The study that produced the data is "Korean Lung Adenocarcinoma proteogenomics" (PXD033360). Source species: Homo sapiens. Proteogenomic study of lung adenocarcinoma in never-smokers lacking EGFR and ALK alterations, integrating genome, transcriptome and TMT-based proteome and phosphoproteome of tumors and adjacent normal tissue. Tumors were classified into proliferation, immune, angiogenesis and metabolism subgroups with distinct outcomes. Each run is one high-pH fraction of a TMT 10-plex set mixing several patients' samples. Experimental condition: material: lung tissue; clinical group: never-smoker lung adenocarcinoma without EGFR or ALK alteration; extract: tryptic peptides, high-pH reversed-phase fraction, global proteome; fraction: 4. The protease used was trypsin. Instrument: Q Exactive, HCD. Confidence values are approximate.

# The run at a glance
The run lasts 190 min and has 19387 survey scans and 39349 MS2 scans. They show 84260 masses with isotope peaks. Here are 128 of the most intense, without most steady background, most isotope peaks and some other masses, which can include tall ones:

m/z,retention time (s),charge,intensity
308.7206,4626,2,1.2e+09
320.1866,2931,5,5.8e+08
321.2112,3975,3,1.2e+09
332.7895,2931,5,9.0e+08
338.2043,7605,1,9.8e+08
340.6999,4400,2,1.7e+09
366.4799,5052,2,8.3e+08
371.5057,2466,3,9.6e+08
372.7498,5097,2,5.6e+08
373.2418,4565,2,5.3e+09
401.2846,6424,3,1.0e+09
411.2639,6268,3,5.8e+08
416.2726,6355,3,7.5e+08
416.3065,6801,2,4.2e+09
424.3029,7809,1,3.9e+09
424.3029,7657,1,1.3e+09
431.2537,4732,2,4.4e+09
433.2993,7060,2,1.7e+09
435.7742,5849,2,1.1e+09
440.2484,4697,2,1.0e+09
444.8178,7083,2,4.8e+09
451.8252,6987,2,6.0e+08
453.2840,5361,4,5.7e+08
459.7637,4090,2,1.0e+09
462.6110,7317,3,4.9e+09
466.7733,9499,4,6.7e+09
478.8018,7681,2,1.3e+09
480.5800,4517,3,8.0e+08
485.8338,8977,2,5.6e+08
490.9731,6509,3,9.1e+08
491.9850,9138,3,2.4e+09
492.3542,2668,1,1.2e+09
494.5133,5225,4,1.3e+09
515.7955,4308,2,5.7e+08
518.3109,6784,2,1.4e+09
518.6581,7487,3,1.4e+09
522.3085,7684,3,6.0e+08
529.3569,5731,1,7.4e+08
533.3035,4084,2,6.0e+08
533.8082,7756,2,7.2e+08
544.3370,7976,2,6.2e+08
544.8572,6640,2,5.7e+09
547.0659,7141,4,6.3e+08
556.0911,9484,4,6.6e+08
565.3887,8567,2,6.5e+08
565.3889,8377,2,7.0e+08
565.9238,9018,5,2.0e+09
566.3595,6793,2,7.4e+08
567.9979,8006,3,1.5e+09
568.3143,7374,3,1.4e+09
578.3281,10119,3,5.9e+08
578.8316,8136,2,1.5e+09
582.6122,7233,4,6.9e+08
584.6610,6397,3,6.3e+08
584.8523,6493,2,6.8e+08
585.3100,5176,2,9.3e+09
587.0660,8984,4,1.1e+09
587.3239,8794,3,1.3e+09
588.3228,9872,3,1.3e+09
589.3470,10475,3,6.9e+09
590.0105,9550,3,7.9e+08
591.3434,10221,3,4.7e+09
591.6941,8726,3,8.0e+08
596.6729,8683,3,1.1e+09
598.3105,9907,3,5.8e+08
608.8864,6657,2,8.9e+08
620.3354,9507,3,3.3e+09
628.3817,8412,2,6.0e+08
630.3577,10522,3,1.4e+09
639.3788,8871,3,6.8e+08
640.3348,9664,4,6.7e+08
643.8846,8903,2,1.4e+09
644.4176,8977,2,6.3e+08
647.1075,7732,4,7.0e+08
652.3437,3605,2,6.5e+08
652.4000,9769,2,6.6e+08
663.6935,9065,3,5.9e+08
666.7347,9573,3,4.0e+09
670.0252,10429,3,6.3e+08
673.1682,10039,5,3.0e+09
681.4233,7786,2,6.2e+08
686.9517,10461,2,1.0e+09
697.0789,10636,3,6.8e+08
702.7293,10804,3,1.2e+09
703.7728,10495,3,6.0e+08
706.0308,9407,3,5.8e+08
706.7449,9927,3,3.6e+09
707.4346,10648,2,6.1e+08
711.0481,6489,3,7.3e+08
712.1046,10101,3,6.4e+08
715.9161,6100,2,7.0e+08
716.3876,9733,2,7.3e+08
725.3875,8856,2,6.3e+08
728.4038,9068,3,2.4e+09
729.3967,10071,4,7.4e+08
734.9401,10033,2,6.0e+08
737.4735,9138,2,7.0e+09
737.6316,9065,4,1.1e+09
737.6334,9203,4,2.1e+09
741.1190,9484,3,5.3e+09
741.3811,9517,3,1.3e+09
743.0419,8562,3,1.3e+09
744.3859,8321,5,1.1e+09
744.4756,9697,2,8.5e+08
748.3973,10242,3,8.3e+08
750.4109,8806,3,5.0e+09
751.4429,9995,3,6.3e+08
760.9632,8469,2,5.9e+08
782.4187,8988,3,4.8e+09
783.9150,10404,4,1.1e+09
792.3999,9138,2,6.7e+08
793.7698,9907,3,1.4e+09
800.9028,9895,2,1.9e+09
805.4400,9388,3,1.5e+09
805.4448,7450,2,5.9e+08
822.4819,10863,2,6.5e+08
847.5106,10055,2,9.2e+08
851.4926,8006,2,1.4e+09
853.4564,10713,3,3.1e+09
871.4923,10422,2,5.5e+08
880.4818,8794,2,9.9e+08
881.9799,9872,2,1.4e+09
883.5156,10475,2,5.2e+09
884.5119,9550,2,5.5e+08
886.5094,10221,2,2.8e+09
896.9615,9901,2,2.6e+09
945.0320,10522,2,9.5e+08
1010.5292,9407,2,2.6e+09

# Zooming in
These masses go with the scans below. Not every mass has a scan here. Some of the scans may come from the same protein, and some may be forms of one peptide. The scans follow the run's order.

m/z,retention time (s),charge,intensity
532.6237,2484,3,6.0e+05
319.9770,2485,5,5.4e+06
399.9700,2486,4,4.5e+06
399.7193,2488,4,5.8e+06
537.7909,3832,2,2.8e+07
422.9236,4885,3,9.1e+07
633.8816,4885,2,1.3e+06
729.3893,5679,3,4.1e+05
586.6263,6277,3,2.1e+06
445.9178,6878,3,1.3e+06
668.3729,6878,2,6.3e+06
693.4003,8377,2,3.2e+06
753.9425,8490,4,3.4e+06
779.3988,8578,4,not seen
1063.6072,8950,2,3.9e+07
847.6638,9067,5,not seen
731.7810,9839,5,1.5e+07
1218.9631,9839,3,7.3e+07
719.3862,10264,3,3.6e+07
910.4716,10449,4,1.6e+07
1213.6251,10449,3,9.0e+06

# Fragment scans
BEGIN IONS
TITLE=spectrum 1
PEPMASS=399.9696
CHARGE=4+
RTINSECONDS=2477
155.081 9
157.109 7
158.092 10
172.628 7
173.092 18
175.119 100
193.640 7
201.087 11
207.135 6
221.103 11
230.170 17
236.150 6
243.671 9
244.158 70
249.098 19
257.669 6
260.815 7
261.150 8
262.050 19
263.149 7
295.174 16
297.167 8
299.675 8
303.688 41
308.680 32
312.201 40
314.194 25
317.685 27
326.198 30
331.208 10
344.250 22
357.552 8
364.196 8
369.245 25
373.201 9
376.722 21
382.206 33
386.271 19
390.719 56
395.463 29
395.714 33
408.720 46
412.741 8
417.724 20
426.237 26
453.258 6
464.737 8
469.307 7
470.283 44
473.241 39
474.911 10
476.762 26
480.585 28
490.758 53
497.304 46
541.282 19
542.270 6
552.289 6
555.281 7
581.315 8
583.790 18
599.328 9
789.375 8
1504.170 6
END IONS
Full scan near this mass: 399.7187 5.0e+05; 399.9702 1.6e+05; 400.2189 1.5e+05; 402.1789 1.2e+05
Fragment annotation: {"175.119": "y1", "244.158": "y4++", "390.719": "b4++", "490.758": "b6++", "497.304": "b2-NH3", "408.720": "y7++", "470.283": "y4-NH3", "473.241": "y8++", "382.206": "b4-NH3++", "395.714": "precursor-NH3++++ isotope", "308.680": "y5++", "326.198": "b3++", "395.463": "precursor-NH3++++", "317.685": "b3-NH3++", "426.237": "b5++", "314.194": "y2-NH3", "417.724": "b5-NH3++", "386.271": "b1", "173.092": "internal-EA-CO", "583.790": "b8++", "230.170": "whole tag", "201.087": "internal-EA", "158.092": "y1-NH3", "373.201": "y6++", "599.328": "y5-NH3", "299.675": "y5-H2O++", "364.196": "y6-H2O++", "261.150": "b4+++ isotope", "157.109": "y1-H2O", "193.640": "b1++", "555.281": "b7++", "260.815": "b4+++", "207.135": "y3-NH3++", "257.669": "b2++"}
Plausible peptides:
1. [+229.1629]-RQHEAEEGVRR selected as M+1 (0.99)
Source protein: Plectin (PLEC, Q15149)

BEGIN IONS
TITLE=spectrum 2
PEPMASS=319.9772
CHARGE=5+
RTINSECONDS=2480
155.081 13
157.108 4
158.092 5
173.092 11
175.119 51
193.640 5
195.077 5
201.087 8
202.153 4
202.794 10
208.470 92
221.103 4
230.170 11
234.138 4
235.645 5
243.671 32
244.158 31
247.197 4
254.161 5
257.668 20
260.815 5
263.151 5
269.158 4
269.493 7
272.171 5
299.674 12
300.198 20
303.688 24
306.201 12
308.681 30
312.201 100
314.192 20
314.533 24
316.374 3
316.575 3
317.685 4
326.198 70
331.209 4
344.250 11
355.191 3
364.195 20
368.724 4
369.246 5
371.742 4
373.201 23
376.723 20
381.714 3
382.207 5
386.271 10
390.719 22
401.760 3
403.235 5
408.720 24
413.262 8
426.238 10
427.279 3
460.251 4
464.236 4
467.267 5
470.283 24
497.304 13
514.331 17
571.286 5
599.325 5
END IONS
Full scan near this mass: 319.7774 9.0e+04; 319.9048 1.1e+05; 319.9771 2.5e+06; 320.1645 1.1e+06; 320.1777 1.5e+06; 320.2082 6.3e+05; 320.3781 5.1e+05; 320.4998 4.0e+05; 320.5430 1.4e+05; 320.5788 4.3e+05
Fragment annotation: {"326.198": "b3++", "175.119": "y1", "244.158": "y4++", "308.681": "y5++", "408.720": "y7++", "470.283": "y4-NH3", "373.201": "y6++", "390.719": "b4++", "257.668": "b2++", "314.192": "y2-NH3", "364.195": "y6-H2O++", "514.331": "b2", "497.304": "b2-NH3", "299.674": "y5-H2O++", "173.092": "internal-EA-CO", "230.170": "whole tag", "386.271": "b1", "426.238": "b5++", "201.087": "internal-EA", "413.262": "y3-NH3", "158.092": "y1-NH3", "599.325": "y5-NH3", "382.207": "b4-NH3++", "260.815": "b4+++", "235.645": "y4-NH3++", "193.640": "b1++", "317.685": "b3-NH3++", "464.236": "y8-H2O++", "157.108": "y1-H2O", "381.714": "b4-H2O++", "316.374": "precursor-H2O^5", "316.575": "precursor-NH3^5"}
Plausible peptides:
1. [+229.1629]-RQHEAEEGVRR (0.99)
Source protein: Plectin (PLEC, Q15149)

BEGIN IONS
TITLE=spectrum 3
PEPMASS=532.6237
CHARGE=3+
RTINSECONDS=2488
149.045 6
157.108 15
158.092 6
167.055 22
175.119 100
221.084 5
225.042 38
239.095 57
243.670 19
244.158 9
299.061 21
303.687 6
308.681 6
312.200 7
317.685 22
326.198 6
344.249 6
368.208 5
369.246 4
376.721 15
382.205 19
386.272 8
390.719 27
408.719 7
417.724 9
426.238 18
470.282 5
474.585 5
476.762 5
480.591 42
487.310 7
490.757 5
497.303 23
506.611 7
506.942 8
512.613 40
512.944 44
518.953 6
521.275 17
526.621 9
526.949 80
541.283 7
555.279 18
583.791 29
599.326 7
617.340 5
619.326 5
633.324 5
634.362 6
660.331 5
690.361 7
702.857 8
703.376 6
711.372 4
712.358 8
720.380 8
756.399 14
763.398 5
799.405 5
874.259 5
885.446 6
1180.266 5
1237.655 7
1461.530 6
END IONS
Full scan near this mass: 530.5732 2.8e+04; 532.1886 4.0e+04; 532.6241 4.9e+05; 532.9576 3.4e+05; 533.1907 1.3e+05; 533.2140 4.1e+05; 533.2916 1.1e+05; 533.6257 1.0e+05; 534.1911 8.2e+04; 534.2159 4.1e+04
Same neutral mass as scan 2, at another charge and at about the same time. The peaks in common include scan 2's b1, b3++, b4++, b5++, y1, y4++, y5++ and y7++.
Fragment annotation: {"175.119": "y1", "526.949": "precursor-NH3+++", "583.791": "b8++", "390.719": "b4++", "497.303": "b2-NH3", "317.685": "b3-NH3++", "382.205": "b4-NH3++", "426.238": "b5++", "555.279": "b7++", "157.108": "y1-H2O", "244.158": "y4++", "417.724": "b5-NH3++", "526.621": "precursor-H2O+++", "702.857": "b10-NH3++", "386.272": "b1", "408.719": "y7++", "487.310": "y4", "599.326": "y5-NH3", "308.681": "y5++", "158.092": "y1-NH3", "634.362": "b3-NH3", "326.198": "b3++", "490.757": "b6++", "633.324": "b9++", "763.398": "b4-NH3", "799.405": "y7-NH3", "470.282": "y4-NH3", "711.372": "b10++"}
Plausible peptides:
1. [+229.1629]-RQHEAEEGVRR (0.99)
Source protein: Plectin (PLEC, Q15149)

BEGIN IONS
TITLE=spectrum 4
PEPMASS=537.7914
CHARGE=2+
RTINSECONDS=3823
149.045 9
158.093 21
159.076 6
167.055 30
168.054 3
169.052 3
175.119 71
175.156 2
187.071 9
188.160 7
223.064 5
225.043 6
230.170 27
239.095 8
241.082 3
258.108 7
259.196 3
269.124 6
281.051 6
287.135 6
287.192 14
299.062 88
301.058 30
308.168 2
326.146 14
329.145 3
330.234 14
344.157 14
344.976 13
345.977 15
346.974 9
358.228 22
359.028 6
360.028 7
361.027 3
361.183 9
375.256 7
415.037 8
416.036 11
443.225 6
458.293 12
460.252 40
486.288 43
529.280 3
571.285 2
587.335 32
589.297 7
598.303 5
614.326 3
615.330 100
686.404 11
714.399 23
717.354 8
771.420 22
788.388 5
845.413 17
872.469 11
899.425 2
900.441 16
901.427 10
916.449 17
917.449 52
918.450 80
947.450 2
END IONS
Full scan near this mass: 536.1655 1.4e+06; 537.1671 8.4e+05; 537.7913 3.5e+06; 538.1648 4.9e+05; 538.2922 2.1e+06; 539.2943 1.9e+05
Fragment annotation: {"615.330": "b4", "175.119": "y1", "486.288": "b3", "460.252": "y4", "587.335": "a4", "230.170": "whole tag", "714.399": "b5", "771.420": "b6", "358.228": "b2", "158.093": "y1-NH3", "330.234": "a2", "287.192": "b1", "344.157": "y3-NH3", "458.293": "a3", "686.404": "a5", "187.071": "internal-GE", "361.183": "y3", "717.354": "y6", "258.108": "internal-QE", "589.297": "y5", "287.135": "y2-NH3", "443.225": "y4-NH3", "159.076": "internal-GE-CO", "788.388": "y7", "598.303": "b4-NH3", "259.196": "a1", "529.280": "precursor-NH3++", "329.145": "internal-AQE", "571.285": "y5-H2O"}
Plausible peptides:
1. [+229.1629]-GAQEVGER (0.99)
Source protein: Plectin (PLEC, Q15149)

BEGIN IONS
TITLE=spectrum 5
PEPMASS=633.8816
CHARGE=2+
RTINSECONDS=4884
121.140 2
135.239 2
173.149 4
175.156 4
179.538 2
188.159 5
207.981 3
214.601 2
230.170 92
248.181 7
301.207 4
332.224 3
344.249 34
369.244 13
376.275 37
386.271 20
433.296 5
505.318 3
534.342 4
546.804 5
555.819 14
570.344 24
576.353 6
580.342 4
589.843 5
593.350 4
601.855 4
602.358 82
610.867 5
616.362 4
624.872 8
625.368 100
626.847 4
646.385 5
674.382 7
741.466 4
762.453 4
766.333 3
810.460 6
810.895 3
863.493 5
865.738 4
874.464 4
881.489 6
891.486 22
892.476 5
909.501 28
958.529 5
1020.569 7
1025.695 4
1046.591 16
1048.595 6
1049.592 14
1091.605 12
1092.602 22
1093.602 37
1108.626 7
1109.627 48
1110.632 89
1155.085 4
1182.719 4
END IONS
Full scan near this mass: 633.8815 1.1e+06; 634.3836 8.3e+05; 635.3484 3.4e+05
Fragment annotation: {"625.368": "precursor-NH3++", "230.170": "whole tag", "376.275": "y1", "891.486": "b6", "386.271": "b1", "624.872": "precursor-H2O++", "674.382": "b4-NH3", "881.489": "y6", "810.460": "y5", "576.353": "y3", "863.493": "y6-H2O", "874.464": "b6-NH3", "762.453": "b5", "505.318": "y2"}
Plausible peptides:
1. [+229.1629]-RASFAEK[+229.1629] (0.95)
Source protein: Plectin (PLEC, Q15149)

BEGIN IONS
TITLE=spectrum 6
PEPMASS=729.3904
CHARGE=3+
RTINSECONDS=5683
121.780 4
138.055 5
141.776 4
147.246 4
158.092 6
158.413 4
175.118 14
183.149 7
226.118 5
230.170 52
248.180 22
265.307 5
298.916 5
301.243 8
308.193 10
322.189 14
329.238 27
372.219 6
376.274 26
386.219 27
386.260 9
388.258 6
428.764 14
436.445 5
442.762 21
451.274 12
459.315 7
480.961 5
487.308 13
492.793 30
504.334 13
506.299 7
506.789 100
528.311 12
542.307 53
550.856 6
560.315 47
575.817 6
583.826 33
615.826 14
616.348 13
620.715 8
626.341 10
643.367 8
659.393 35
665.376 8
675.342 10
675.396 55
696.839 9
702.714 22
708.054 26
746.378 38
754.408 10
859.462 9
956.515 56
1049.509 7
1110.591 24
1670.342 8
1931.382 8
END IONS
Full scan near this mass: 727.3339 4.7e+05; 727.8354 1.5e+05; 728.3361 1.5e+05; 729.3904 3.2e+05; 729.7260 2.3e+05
Fragment annotation: {"506.789": "b6++", "956.515": "y9", "542.307": "b7++", "230.170": "whole tag", "560.315": "y5", "746.378": "y7", "386.219": "b4++", "708.054": "precursor-CH4SO+++", "1110.591": "y11-CH4SO", "442.762": "b5++", "322.189": "b3++", "615.826": "b8++", "175.118": "y1", "675.342": "y6", "754.408": "b4-NH3", "626.341": "b3-NH3", "859.462": "y8", "643.367": "b3", "158.092": "y1-NH3"}
Plausible peptides:
1. [+229.1629]-RQEQIQAM[+15.9949]PLADSQAVR (0.99)
Source protein: Plectin (PLEC, Q15149)

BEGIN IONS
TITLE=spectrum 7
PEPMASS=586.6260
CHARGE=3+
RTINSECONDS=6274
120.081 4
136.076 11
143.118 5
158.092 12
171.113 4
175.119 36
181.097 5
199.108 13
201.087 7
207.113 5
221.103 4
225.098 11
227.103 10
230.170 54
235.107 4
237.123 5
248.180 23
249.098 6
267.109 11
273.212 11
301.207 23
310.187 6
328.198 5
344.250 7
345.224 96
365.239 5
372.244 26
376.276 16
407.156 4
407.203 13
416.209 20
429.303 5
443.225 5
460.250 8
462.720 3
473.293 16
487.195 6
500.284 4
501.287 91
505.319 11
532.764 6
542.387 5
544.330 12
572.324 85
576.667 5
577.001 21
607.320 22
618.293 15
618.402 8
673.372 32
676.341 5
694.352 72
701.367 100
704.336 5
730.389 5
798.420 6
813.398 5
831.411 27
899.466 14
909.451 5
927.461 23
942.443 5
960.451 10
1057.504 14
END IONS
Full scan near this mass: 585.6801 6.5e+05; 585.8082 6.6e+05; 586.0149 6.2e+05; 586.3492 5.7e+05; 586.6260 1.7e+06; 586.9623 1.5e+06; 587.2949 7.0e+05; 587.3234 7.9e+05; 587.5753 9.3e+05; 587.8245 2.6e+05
Fragment annotation: {"701.367": "b5", "345.224": "y3", "501.287": "b3", "572.324": "b4", "694.352": "y6", "230.170": "whole tag", "175.119": "y1", "673.372": "a5", "831.411": "y7", "372.244": "b2", "927.461": "b7", "301.207": "b1", "607.320": "y5", "416.209": "y7++", "473.293": "a3", "899.466": "a7", "1057.504": "y9", "407.203": "y7-H2O++", "199.108": "internal-EP-CO", "544.330": "a4", "158.092": "y1-NH3", "225.098": "internal-HS", "267.109": "internal-EH", "273.212": "a1", "227.103": "internal-EP", "960.451": "y8", "460.250": "y4", "344.250": "a2", "201.087": "internal-AE", "798.420": "b6", "249.098": "internal-EH-H2O", "487.195": "internal-HSFD", "532.764": "b8++", "813.398": "y7-H2O", "909.451": "b7-H2O", "676.341": "y6-H2O", "143.118": "internal-GL-CO", "328.198": "y3-NH3", "207.113": "internal-SF-CO", "443.225": "y4-NH3", "942.443": "y8-H2O", "235.107": "internal-SF", "120.081": "Imm-F", "171.113": "internal-GL", "407.156": "internal-SFDG"}
Plausible peptides:
1. [+229.1629]-AAEAEPEHSFDGLR (0.99)
Source protein: Plectin (PLEC, Q15149)

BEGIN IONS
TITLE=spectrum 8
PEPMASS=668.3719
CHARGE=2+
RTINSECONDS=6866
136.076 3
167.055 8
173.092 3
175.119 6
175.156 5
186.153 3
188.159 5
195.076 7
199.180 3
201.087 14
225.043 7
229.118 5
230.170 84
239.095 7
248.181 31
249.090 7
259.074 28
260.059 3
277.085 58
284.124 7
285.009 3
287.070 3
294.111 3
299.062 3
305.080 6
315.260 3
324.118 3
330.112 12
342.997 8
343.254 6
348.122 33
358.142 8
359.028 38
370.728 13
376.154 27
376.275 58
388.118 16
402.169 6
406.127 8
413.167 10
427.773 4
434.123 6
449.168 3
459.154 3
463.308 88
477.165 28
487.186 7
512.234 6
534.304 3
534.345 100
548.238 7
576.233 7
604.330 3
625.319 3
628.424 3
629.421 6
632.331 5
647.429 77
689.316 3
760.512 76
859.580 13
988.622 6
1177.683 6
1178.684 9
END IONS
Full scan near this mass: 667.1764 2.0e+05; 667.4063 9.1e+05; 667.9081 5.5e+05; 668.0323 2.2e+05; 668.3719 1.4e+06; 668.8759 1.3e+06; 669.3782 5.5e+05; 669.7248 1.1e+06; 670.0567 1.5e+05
Fragment annotation: {"534.345": "y3", "463.308": "y2", "230.170": "whole tag", "647.429": "y4", "760.512": "y5", "376.275": "y1", "277.085": "internal-EM[+15.9949]", "348.122": "b3", "259.074": "internal-EM[+15.9949]-H2O", "477.165": "b4", "376.154": "internal-M[+15.9949]EV", "388.118": "internal-EM[+15.9949]E-H2O", "201.087": "b2", "859.580": "y6", "330.112": "b3-H2O", "413.167": "b4-CH4SO", "406.127": "internal-EM[+15.9949]E", "358.142": "internal-M[+15.9949]EV-H2O", "548.238": "a5", "284.124": "b3-CH4SO", "249.090": "internal-EM[+15.9949]-CO", "576.233": "b5", "629.421": "y4-H2O", "512.234": "b5-CH4SO", "988.622": "y7", "229.118": "internal-EV", "625.319": "b6-CH4SO", "459.154": "b4-H2O", "173.092": "a2", "449.168": "a4", "689.316": "b6"}
Plausible peptides:
1. AEM[+15.9949]EVLLASK[+229.1629] (0.99)
Source protein: Plectin (PLEC, Q15149)

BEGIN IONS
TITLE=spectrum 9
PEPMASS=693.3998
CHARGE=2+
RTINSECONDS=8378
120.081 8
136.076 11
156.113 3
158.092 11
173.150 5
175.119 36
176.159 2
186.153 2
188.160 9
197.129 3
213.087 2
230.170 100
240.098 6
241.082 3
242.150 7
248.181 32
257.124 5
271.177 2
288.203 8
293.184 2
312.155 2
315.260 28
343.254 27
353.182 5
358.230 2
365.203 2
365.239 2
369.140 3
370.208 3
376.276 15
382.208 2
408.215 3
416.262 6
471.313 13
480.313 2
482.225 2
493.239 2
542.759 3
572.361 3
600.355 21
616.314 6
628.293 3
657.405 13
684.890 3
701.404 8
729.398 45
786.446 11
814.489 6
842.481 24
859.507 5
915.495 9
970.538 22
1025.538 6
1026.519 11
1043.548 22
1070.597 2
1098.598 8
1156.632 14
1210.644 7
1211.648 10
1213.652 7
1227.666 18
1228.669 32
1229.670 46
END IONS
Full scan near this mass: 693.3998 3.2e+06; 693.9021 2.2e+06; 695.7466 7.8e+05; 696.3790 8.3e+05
Fragment annotation: {"230.170": "whole tag", "729.398": "b4", "175.119": "y1", "315.260": "a1", "343.254": "b1", "842.481": "b5", "1043.548": "y8", "970.538": "b6", "600.355": "b3", "657.405": "y5", "471.313": "b2", "158.092": "y1-NH3", "1026.519": "y8-NH3", "786.446": "y6", "915.495": "y7", "1098.598": "b7", "288.203": "y2", "701.404": "a4", "242.150": "internal-LQ", "1025.538": "y8-H2O", "814.489": "a5", "416.262": "y3", "257.124": "internal-QQ", "572.361": "a3", "684.890": "precursor-NH3++", "370.208": "internal-LQQ", "271.177": "y2-NH3", "1070.597": "a7"}
Plausible peptides:
1. [+229.1629]-IQEELQQLR (0.99)
Source protein: Plectin (PLEC, Q15149)

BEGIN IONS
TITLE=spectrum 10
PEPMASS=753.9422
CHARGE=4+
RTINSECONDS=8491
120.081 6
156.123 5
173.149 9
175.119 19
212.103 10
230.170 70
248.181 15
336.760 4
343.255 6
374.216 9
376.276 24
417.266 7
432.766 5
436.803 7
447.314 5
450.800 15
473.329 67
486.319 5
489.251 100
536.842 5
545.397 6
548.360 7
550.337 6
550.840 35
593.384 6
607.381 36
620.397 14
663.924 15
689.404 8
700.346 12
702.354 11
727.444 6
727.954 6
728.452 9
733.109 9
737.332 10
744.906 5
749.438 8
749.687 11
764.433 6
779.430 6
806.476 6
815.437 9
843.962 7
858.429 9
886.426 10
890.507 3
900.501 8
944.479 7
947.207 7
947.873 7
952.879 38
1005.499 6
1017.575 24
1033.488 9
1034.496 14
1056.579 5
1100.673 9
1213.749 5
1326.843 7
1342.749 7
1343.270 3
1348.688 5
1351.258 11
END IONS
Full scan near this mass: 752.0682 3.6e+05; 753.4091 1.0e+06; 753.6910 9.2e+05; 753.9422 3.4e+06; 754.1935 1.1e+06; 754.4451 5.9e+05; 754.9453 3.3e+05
Fragment annotation: {"230.170": "whole tag", "607.381": "b7++", "550.840": "b6++", "175.119": "y1", "450.800": "b4++", "663.924": "b8++", "749.687": "precursor-NH3++++ isotope", "702.354": "y6", "815.437": "y7", "733.109": "b13+++", "728.452": "internal-QK[+229.1629]EL", "1100.673": "b6", "374.216": "y3", "749.438": "precursor-NH3++++", "944.479": "y8", "1326.843": "b8", "779.430": "y11++", "343.255": "b1", "727.954": "b9++", "486.319": "b5++", "1213.749": "b7", "1056.579": "y16++", "890.507": "y19+++"}
Plausible peptides:
1. [+229.1629]-LK[+229.1629]AEAELLQQQK[+229.1629]ELAQEQAR selected as M+1 (0.98)
Source protein: Plectin (PLEC, Q15149)

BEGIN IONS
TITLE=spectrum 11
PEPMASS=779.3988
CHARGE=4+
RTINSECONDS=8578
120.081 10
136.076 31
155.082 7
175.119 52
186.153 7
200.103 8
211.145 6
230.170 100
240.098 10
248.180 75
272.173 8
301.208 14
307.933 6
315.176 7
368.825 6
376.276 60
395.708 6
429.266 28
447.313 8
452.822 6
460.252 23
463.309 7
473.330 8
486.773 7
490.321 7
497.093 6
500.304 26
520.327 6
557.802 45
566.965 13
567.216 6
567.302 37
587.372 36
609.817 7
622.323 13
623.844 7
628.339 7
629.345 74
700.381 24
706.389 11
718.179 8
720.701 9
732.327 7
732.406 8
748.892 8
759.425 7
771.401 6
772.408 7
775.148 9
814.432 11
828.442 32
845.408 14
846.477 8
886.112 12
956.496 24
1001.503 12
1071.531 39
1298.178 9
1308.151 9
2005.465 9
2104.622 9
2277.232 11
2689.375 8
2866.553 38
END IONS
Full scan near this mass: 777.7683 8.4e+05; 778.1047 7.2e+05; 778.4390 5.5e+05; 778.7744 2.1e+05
Fragment annotation: {"230.170": "whole tag", "629.345": "b4", "175.119": "y1", "557.802": "y10++", "1071.531": "y19-NH3++", "828.442": "b6", "429.266": "b2", "500.304": "b3", "956.496": "b7", "700.381": "b5", "460.252": "y4", "301.208": "b1", "845.408": "y8", "566.965": "y15+++", "622.323": "y11++", "1001.503": "y9", "814.432": "y14++", "120.081": "Imm-F", "1308.151": "y23++", "775.148": "precursor-NH3++++", "200.103": "internal-QA"}
Plausible peptides:
1. [+229.1629]-AQAEAQQPTFDALRDELRGAQEVGER (0.99)
Source protein: Plectin (PLEC, Q15149)

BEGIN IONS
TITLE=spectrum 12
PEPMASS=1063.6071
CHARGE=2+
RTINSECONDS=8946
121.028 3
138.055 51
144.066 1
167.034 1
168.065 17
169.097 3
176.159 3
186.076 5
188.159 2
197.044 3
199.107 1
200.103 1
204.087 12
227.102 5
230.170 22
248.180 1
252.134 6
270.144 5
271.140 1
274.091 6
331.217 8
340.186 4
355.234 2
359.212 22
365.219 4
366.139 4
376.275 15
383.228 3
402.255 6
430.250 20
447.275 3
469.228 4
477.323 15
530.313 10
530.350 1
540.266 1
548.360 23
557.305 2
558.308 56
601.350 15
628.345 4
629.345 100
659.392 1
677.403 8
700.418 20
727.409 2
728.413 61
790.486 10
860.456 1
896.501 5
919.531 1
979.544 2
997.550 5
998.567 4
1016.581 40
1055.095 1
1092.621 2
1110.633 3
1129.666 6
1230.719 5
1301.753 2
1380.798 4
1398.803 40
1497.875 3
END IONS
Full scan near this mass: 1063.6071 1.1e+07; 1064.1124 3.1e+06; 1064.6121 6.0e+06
Fragment annotation: {"629.345": "b4", "728.413": "b5", "558.308": "b3", "1398.803": "y11", "1016.581": "y7", "548.360": "y3", "359.212": "b1", "230.170": "whole tag", "430.250": "b2", "700.418": "a5", "601.350": "a4", "376.275": "y1", "477.323": "y2", "530.313": "a3", "790.486": "y5", "331.217": "a1", "677.403": "y4", "252.134": "internal-PAT-H2O", "402.255": "a2", "1129.666": "y8", "1230.719": "y9", "270.144": "internal-PAT", "896.501": "b7", "227.102": "internal-PE", "997.550": "b8", "998.567": "y7-H2O", "469.228": "internal-PELE", "1380.798": "y11-H2O", "340.186": "internal-LPE", "1497.875": "y12", "1110.633": "b9", "169.097": "internal-PA", "383.228": "internal-PATL", "979.544": "b8-H2O", "1092.621": "b9-H2O", "1301.753": "y10", "199.107": "internal-PE-CO", "540.266": "internal-PELEA", "919.531": "y6", "1055.095": "precursor-NH3++", "271.140": "internal-AQA", "530.350": "y3-H2O", "659.392": "y4-H2O", "200.103": "internal-AQ"}
Plausible peptides:
1. [+229.1629]-EAQAVPATLPELEATK[+229.1629] (0.99)
Source protein: Plectin (PLEC, Q15149)

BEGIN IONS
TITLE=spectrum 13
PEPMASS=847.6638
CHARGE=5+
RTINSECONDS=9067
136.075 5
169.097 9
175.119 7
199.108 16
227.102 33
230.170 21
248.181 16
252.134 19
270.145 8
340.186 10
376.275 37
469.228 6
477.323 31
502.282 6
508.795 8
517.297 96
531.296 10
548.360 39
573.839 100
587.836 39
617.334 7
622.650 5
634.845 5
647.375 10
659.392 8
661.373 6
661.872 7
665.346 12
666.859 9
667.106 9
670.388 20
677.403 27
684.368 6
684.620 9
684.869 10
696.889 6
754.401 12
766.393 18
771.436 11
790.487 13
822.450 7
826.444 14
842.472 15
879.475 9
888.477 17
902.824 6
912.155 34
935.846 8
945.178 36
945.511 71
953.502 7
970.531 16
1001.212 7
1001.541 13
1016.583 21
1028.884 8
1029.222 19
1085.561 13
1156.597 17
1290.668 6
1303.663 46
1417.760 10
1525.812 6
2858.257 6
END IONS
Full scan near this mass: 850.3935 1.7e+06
Fragment annotation: {"945.511": "b22+++", "548.360": "y3", "376.275": "y1", "477.323": "y2", "677.403": "y4", "230.170": "whole tag", "1016.583": "y7", "252.134": "internal-PAT-H2O", "1001.541": "b24+++", "790.487": "y5", "1417.760": "b22++", "340.186": "internal-LPE", "659.392": "y4-H2O", "508.795": "y7++", "270.145": "internal-PAT", "469.228": "internal-PELE", "622.650": "b15+++"}
Plausible peptides:
1. [+229.1629]-GTQGAEEVLRAHEEQ[+0.9840]LK[+229.1629]EAQAVPATLPELEATK[+229.1629] selected as M+2 (0.30)
2. [+229.1629]-GTQGAEEVLRAHEEQLK[+229.1629]EAQ[+0.9840]AVPATLPELEATK[+229.1629] selected as M+2 (0.30)
3. [+229.1629]-GTQ[+0.9840]GAEEVLRAHEEQLK[+229.1629]EAQAVPATLPELEATK[+229.1629] selected as M+2 (0.25)
Source protein: Plectin (PLEC, Q15149)

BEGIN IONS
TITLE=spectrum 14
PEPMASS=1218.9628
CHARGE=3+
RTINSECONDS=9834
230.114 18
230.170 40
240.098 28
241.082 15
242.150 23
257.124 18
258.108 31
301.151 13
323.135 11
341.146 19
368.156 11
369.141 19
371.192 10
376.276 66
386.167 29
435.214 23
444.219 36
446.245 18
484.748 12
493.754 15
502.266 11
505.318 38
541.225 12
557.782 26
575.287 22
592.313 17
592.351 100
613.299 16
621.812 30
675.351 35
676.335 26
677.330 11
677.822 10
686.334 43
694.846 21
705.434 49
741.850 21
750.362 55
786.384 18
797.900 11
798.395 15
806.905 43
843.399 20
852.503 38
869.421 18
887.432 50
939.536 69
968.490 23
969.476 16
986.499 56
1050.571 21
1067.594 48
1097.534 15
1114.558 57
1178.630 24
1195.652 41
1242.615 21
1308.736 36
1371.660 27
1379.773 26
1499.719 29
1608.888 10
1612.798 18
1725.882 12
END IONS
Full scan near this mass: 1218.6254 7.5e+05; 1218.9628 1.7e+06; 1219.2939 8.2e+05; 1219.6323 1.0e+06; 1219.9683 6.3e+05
Fragment annotation: {"592.351": "y3", "939.536": "y6", "376.276": "y1", "1114.558": "b8-CH4SO", "986.499": "b7-CH4SO", "887.432": "b6-CH4SO", "705.434": "y4", "1067.594": "y7", "1195.652": "y8", "230.170": "whole tag", "852.503": "y5", "505.318": "y2", "1308.736": "y9", "386.167": "internal-QQE", "1499.719": "b11-CH4SO", "1371.660": "b10-CH4SO", "1379.773": "y10", "1178.630": "y8-NH3", "575.287": "b3", "1050.571": "y7-NH3", "1242.615": "b9-CH4SO", "1612.798": "b12-CH4SO", "446.245": "b2", "786.384": "b5-CH4SO", "301.151": "internal-TQA", "1725.882": "b13-CH4SO", "368.156": "internal-QQE-H2O", "371.192": "internal-EQL", "1608.888": "y12"}
Plausible peptides:
1. [+229.1629]-SEEM[+15.9949]QTVQQEQLLQETQALQQSFLSEK[+229.1629] (0.99)
Source protein: Plectin (PLEC, Q15149)

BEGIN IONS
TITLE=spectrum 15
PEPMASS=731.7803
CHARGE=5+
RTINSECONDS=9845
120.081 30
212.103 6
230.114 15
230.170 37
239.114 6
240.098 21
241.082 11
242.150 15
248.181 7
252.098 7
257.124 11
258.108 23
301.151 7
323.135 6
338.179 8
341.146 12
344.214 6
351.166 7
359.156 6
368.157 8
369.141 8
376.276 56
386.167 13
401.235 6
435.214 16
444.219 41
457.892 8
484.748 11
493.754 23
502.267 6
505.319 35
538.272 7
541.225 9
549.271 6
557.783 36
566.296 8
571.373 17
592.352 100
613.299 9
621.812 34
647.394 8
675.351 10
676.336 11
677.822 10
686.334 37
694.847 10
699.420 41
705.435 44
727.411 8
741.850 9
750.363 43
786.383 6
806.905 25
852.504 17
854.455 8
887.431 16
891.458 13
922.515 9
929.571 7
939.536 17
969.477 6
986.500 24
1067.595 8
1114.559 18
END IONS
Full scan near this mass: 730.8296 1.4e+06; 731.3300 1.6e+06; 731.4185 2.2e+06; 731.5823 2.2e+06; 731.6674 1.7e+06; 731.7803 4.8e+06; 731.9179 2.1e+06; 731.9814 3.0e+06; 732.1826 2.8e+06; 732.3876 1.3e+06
Same neutral mass as scan 14, at another charge and at about the same time. Shared peaks include scan 14's y1, y2, y3, y4, y5, y6 and y7.
Fragment annotation: {"592.352": "y3", "376.276": "y1", "705.435": "y4", "230.170": "whole tag", "505.319": "y2", "120.081": "Imm-F", "986.500": "b7-CH4SO", "1114.559": "b8-CH4SO", "939.536": "y6", "852.504": "y5", "887.431": "b6-CH4SO", "386.167": "internal-QQE", "341.146": "internal-QET-H2O", "922.515": "y6-NH3", "368.157": "internal-QQE-H2O", "1067.595": "y7", "301.151": "internal-TQA", "786.383": "b5-CH4SO", "359.156": "internal-QET", "344.214": "y4-H2O++"}
Plausible peptides:
1. [+229.1629]-SEEM[+15.9949]QTVQQEQLLQETQALQQSFLSEK[+229.1629] (0.90)
Source protein: Plectin (PLEC, Q15149)

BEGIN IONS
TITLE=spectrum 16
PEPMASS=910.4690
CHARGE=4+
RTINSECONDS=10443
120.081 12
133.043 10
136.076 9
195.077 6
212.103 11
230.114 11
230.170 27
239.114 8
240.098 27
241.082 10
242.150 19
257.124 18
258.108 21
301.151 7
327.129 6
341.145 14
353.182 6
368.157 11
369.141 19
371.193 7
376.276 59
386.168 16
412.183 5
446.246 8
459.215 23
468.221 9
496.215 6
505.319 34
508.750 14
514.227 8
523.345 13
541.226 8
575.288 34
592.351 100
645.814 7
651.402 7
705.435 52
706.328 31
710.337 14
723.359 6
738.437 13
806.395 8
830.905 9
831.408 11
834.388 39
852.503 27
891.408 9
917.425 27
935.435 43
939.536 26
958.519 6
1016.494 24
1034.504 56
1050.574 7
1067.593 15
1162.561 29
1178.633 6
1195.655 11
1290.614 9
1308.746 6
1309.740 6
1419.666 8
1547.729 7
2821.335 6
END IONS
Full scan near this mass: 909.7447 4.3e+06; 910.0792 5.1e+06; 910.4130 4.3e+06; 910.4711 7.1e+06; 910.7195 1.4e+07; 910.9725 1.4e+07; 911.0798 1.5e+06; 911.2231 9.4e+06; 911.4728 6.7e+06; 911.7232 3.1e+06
Relative to scan 15, the neutral mass is about 16.02 Da lighter. The peaks in common include that scan's y1, y2, y3, y4, y5, y6 and y7.
Fragment annotation: {"592.351": "y3", "376.276": "y1", "1034.504": "b7", "705.435": "y4", "935.435": "b6", "834.388": "b5", "505.319": "y2", "575.288": "b3", "706.328": "b4", "1162.561": "b8", "917.425": "b6-H2O", "240.098": "internal-QE-H2O", "230.170": "whole tag", "852.503": "y5", "939.536": "y6", "1016.494": "b7-H2O", "258.108": "internal-QE", "242.150": "internal-QL", "257.124": "internal-QQ", "386.168": "internal-QQE", "1067.593": "y7", "120.081": "Imm-F", "212.103": "internal-QT-H2O", "368.157": "internal-QQE-H2O", "1195.655": "y8", "230.114": "internal-QT", "1290.614": "b9", "806.395": "a5", "514.227": "internal-QQEQ", "1419.666": "b10", "446.246": "b2", "301.151": "internal-TQA", "1050.574": "y7-NH3", "1547.729": "b11", "371.193": "internal-EQL", "353.182": "internal-EQL-H2O", "1178.633": "y8-NH3", "1309.740": "y9 isotope", "1308.746": "y9"}
Plausible peptides:
1. [+229.1629]-SEEMQTVQQEQLLQETQALQQSFLSEK[+229.1629] (0.99)
Source protein: Plectin (PLEC, Q15149)

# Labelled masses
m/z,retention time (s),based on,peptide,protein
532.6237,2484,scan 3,[+229.1629]-RQHEAEEGVRR,PLEC
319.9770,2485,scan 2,[+229.1629]-RQHEAEEGVRR,PLEC
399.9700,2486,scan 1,[+229.1629]-RQHEAEEGVRR selected as M+1,PLEC
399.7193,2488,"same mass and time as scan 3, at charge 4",[+229.1629]-RQHEAEEGVRR,PLEC
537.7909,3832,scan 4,[+229.1629]-GAQEVGER,PLEC
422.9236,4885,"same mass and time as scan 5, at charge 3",[+229.1629]-RASFAEK[+229.1629],PLEC
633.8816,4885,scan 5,[+229.1629]-RASFAEK[+229.1629],PLEC
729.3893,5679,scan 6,[+229.1629]-RQEQIQAM[+15.9949]PLADSQAVR,PLEC
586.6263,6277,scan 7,[+229.1629]-AAEAEPEHSFDGLR,PLEC
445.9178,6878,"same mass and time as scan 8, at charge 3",AEM[+15.9949]EVLLASK[+229.1629],PLEC
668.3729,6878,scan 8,AEM[+15.9949]EVLLASK[+229.1629],PLEC
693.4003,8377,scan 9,[+229.1629]-IQEELQQLR,PLEC
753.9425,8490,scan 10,[+229.1629]-LK[+229.1629]AEAELLQQQK[+229.1629]ELAQEQAR selected as M+1,PLEC
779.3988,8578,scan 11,[+229.1629]-AQAEAQQPTFDALRDELRGAQEVGER,PLEC
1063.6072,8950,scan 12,[+229.1629]-EAQAVPATLPELEATK[+229.1629],PLEC
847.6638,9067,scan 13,[+229.1629]-GTQGAEEVLRAHEEQ[+0.9840]LK[+229.1629]EAQAVPATLPELEATK[+229.1629] selected as M+2 (uncertain),PLEC
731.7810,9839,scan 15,[+229.1629]-SEEM[+15.9949]QTVQQEQLLQETQALQQSFLSEK[+229.1629],PLEC
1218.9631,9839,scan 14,[+229.1629]-SEEM[+15.9949]QTVQQEQLLQETQALQQSFLSEK[+229.1629],PLEC
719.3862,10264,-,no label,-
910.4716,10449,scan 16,[+229.1629]-SEEMQTVQQEQLLQETQALQQSFLSEK[+229.1629],PLEC
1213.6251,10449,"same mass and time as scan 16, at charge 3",[+229.1629]-SEEMQTVQQEQLLQETQALQQSFLSEK[+229.1629],PLEC

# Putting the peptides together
- Scans 1, 2, 3, 4, 5, 6, 7, 8, 9, 10, 11, 12, 13, 14, 15 and 16: 12 peptides of Plectin (PLEC, Q15149). These scans cover residues 1234-1266, 1274-1299, 1366-1382, 1555-1563, 1719-1725, 1899-1908, 2462-2481, 2610-2636, 2695-2705 and 2774-2787 of its 4684 residues.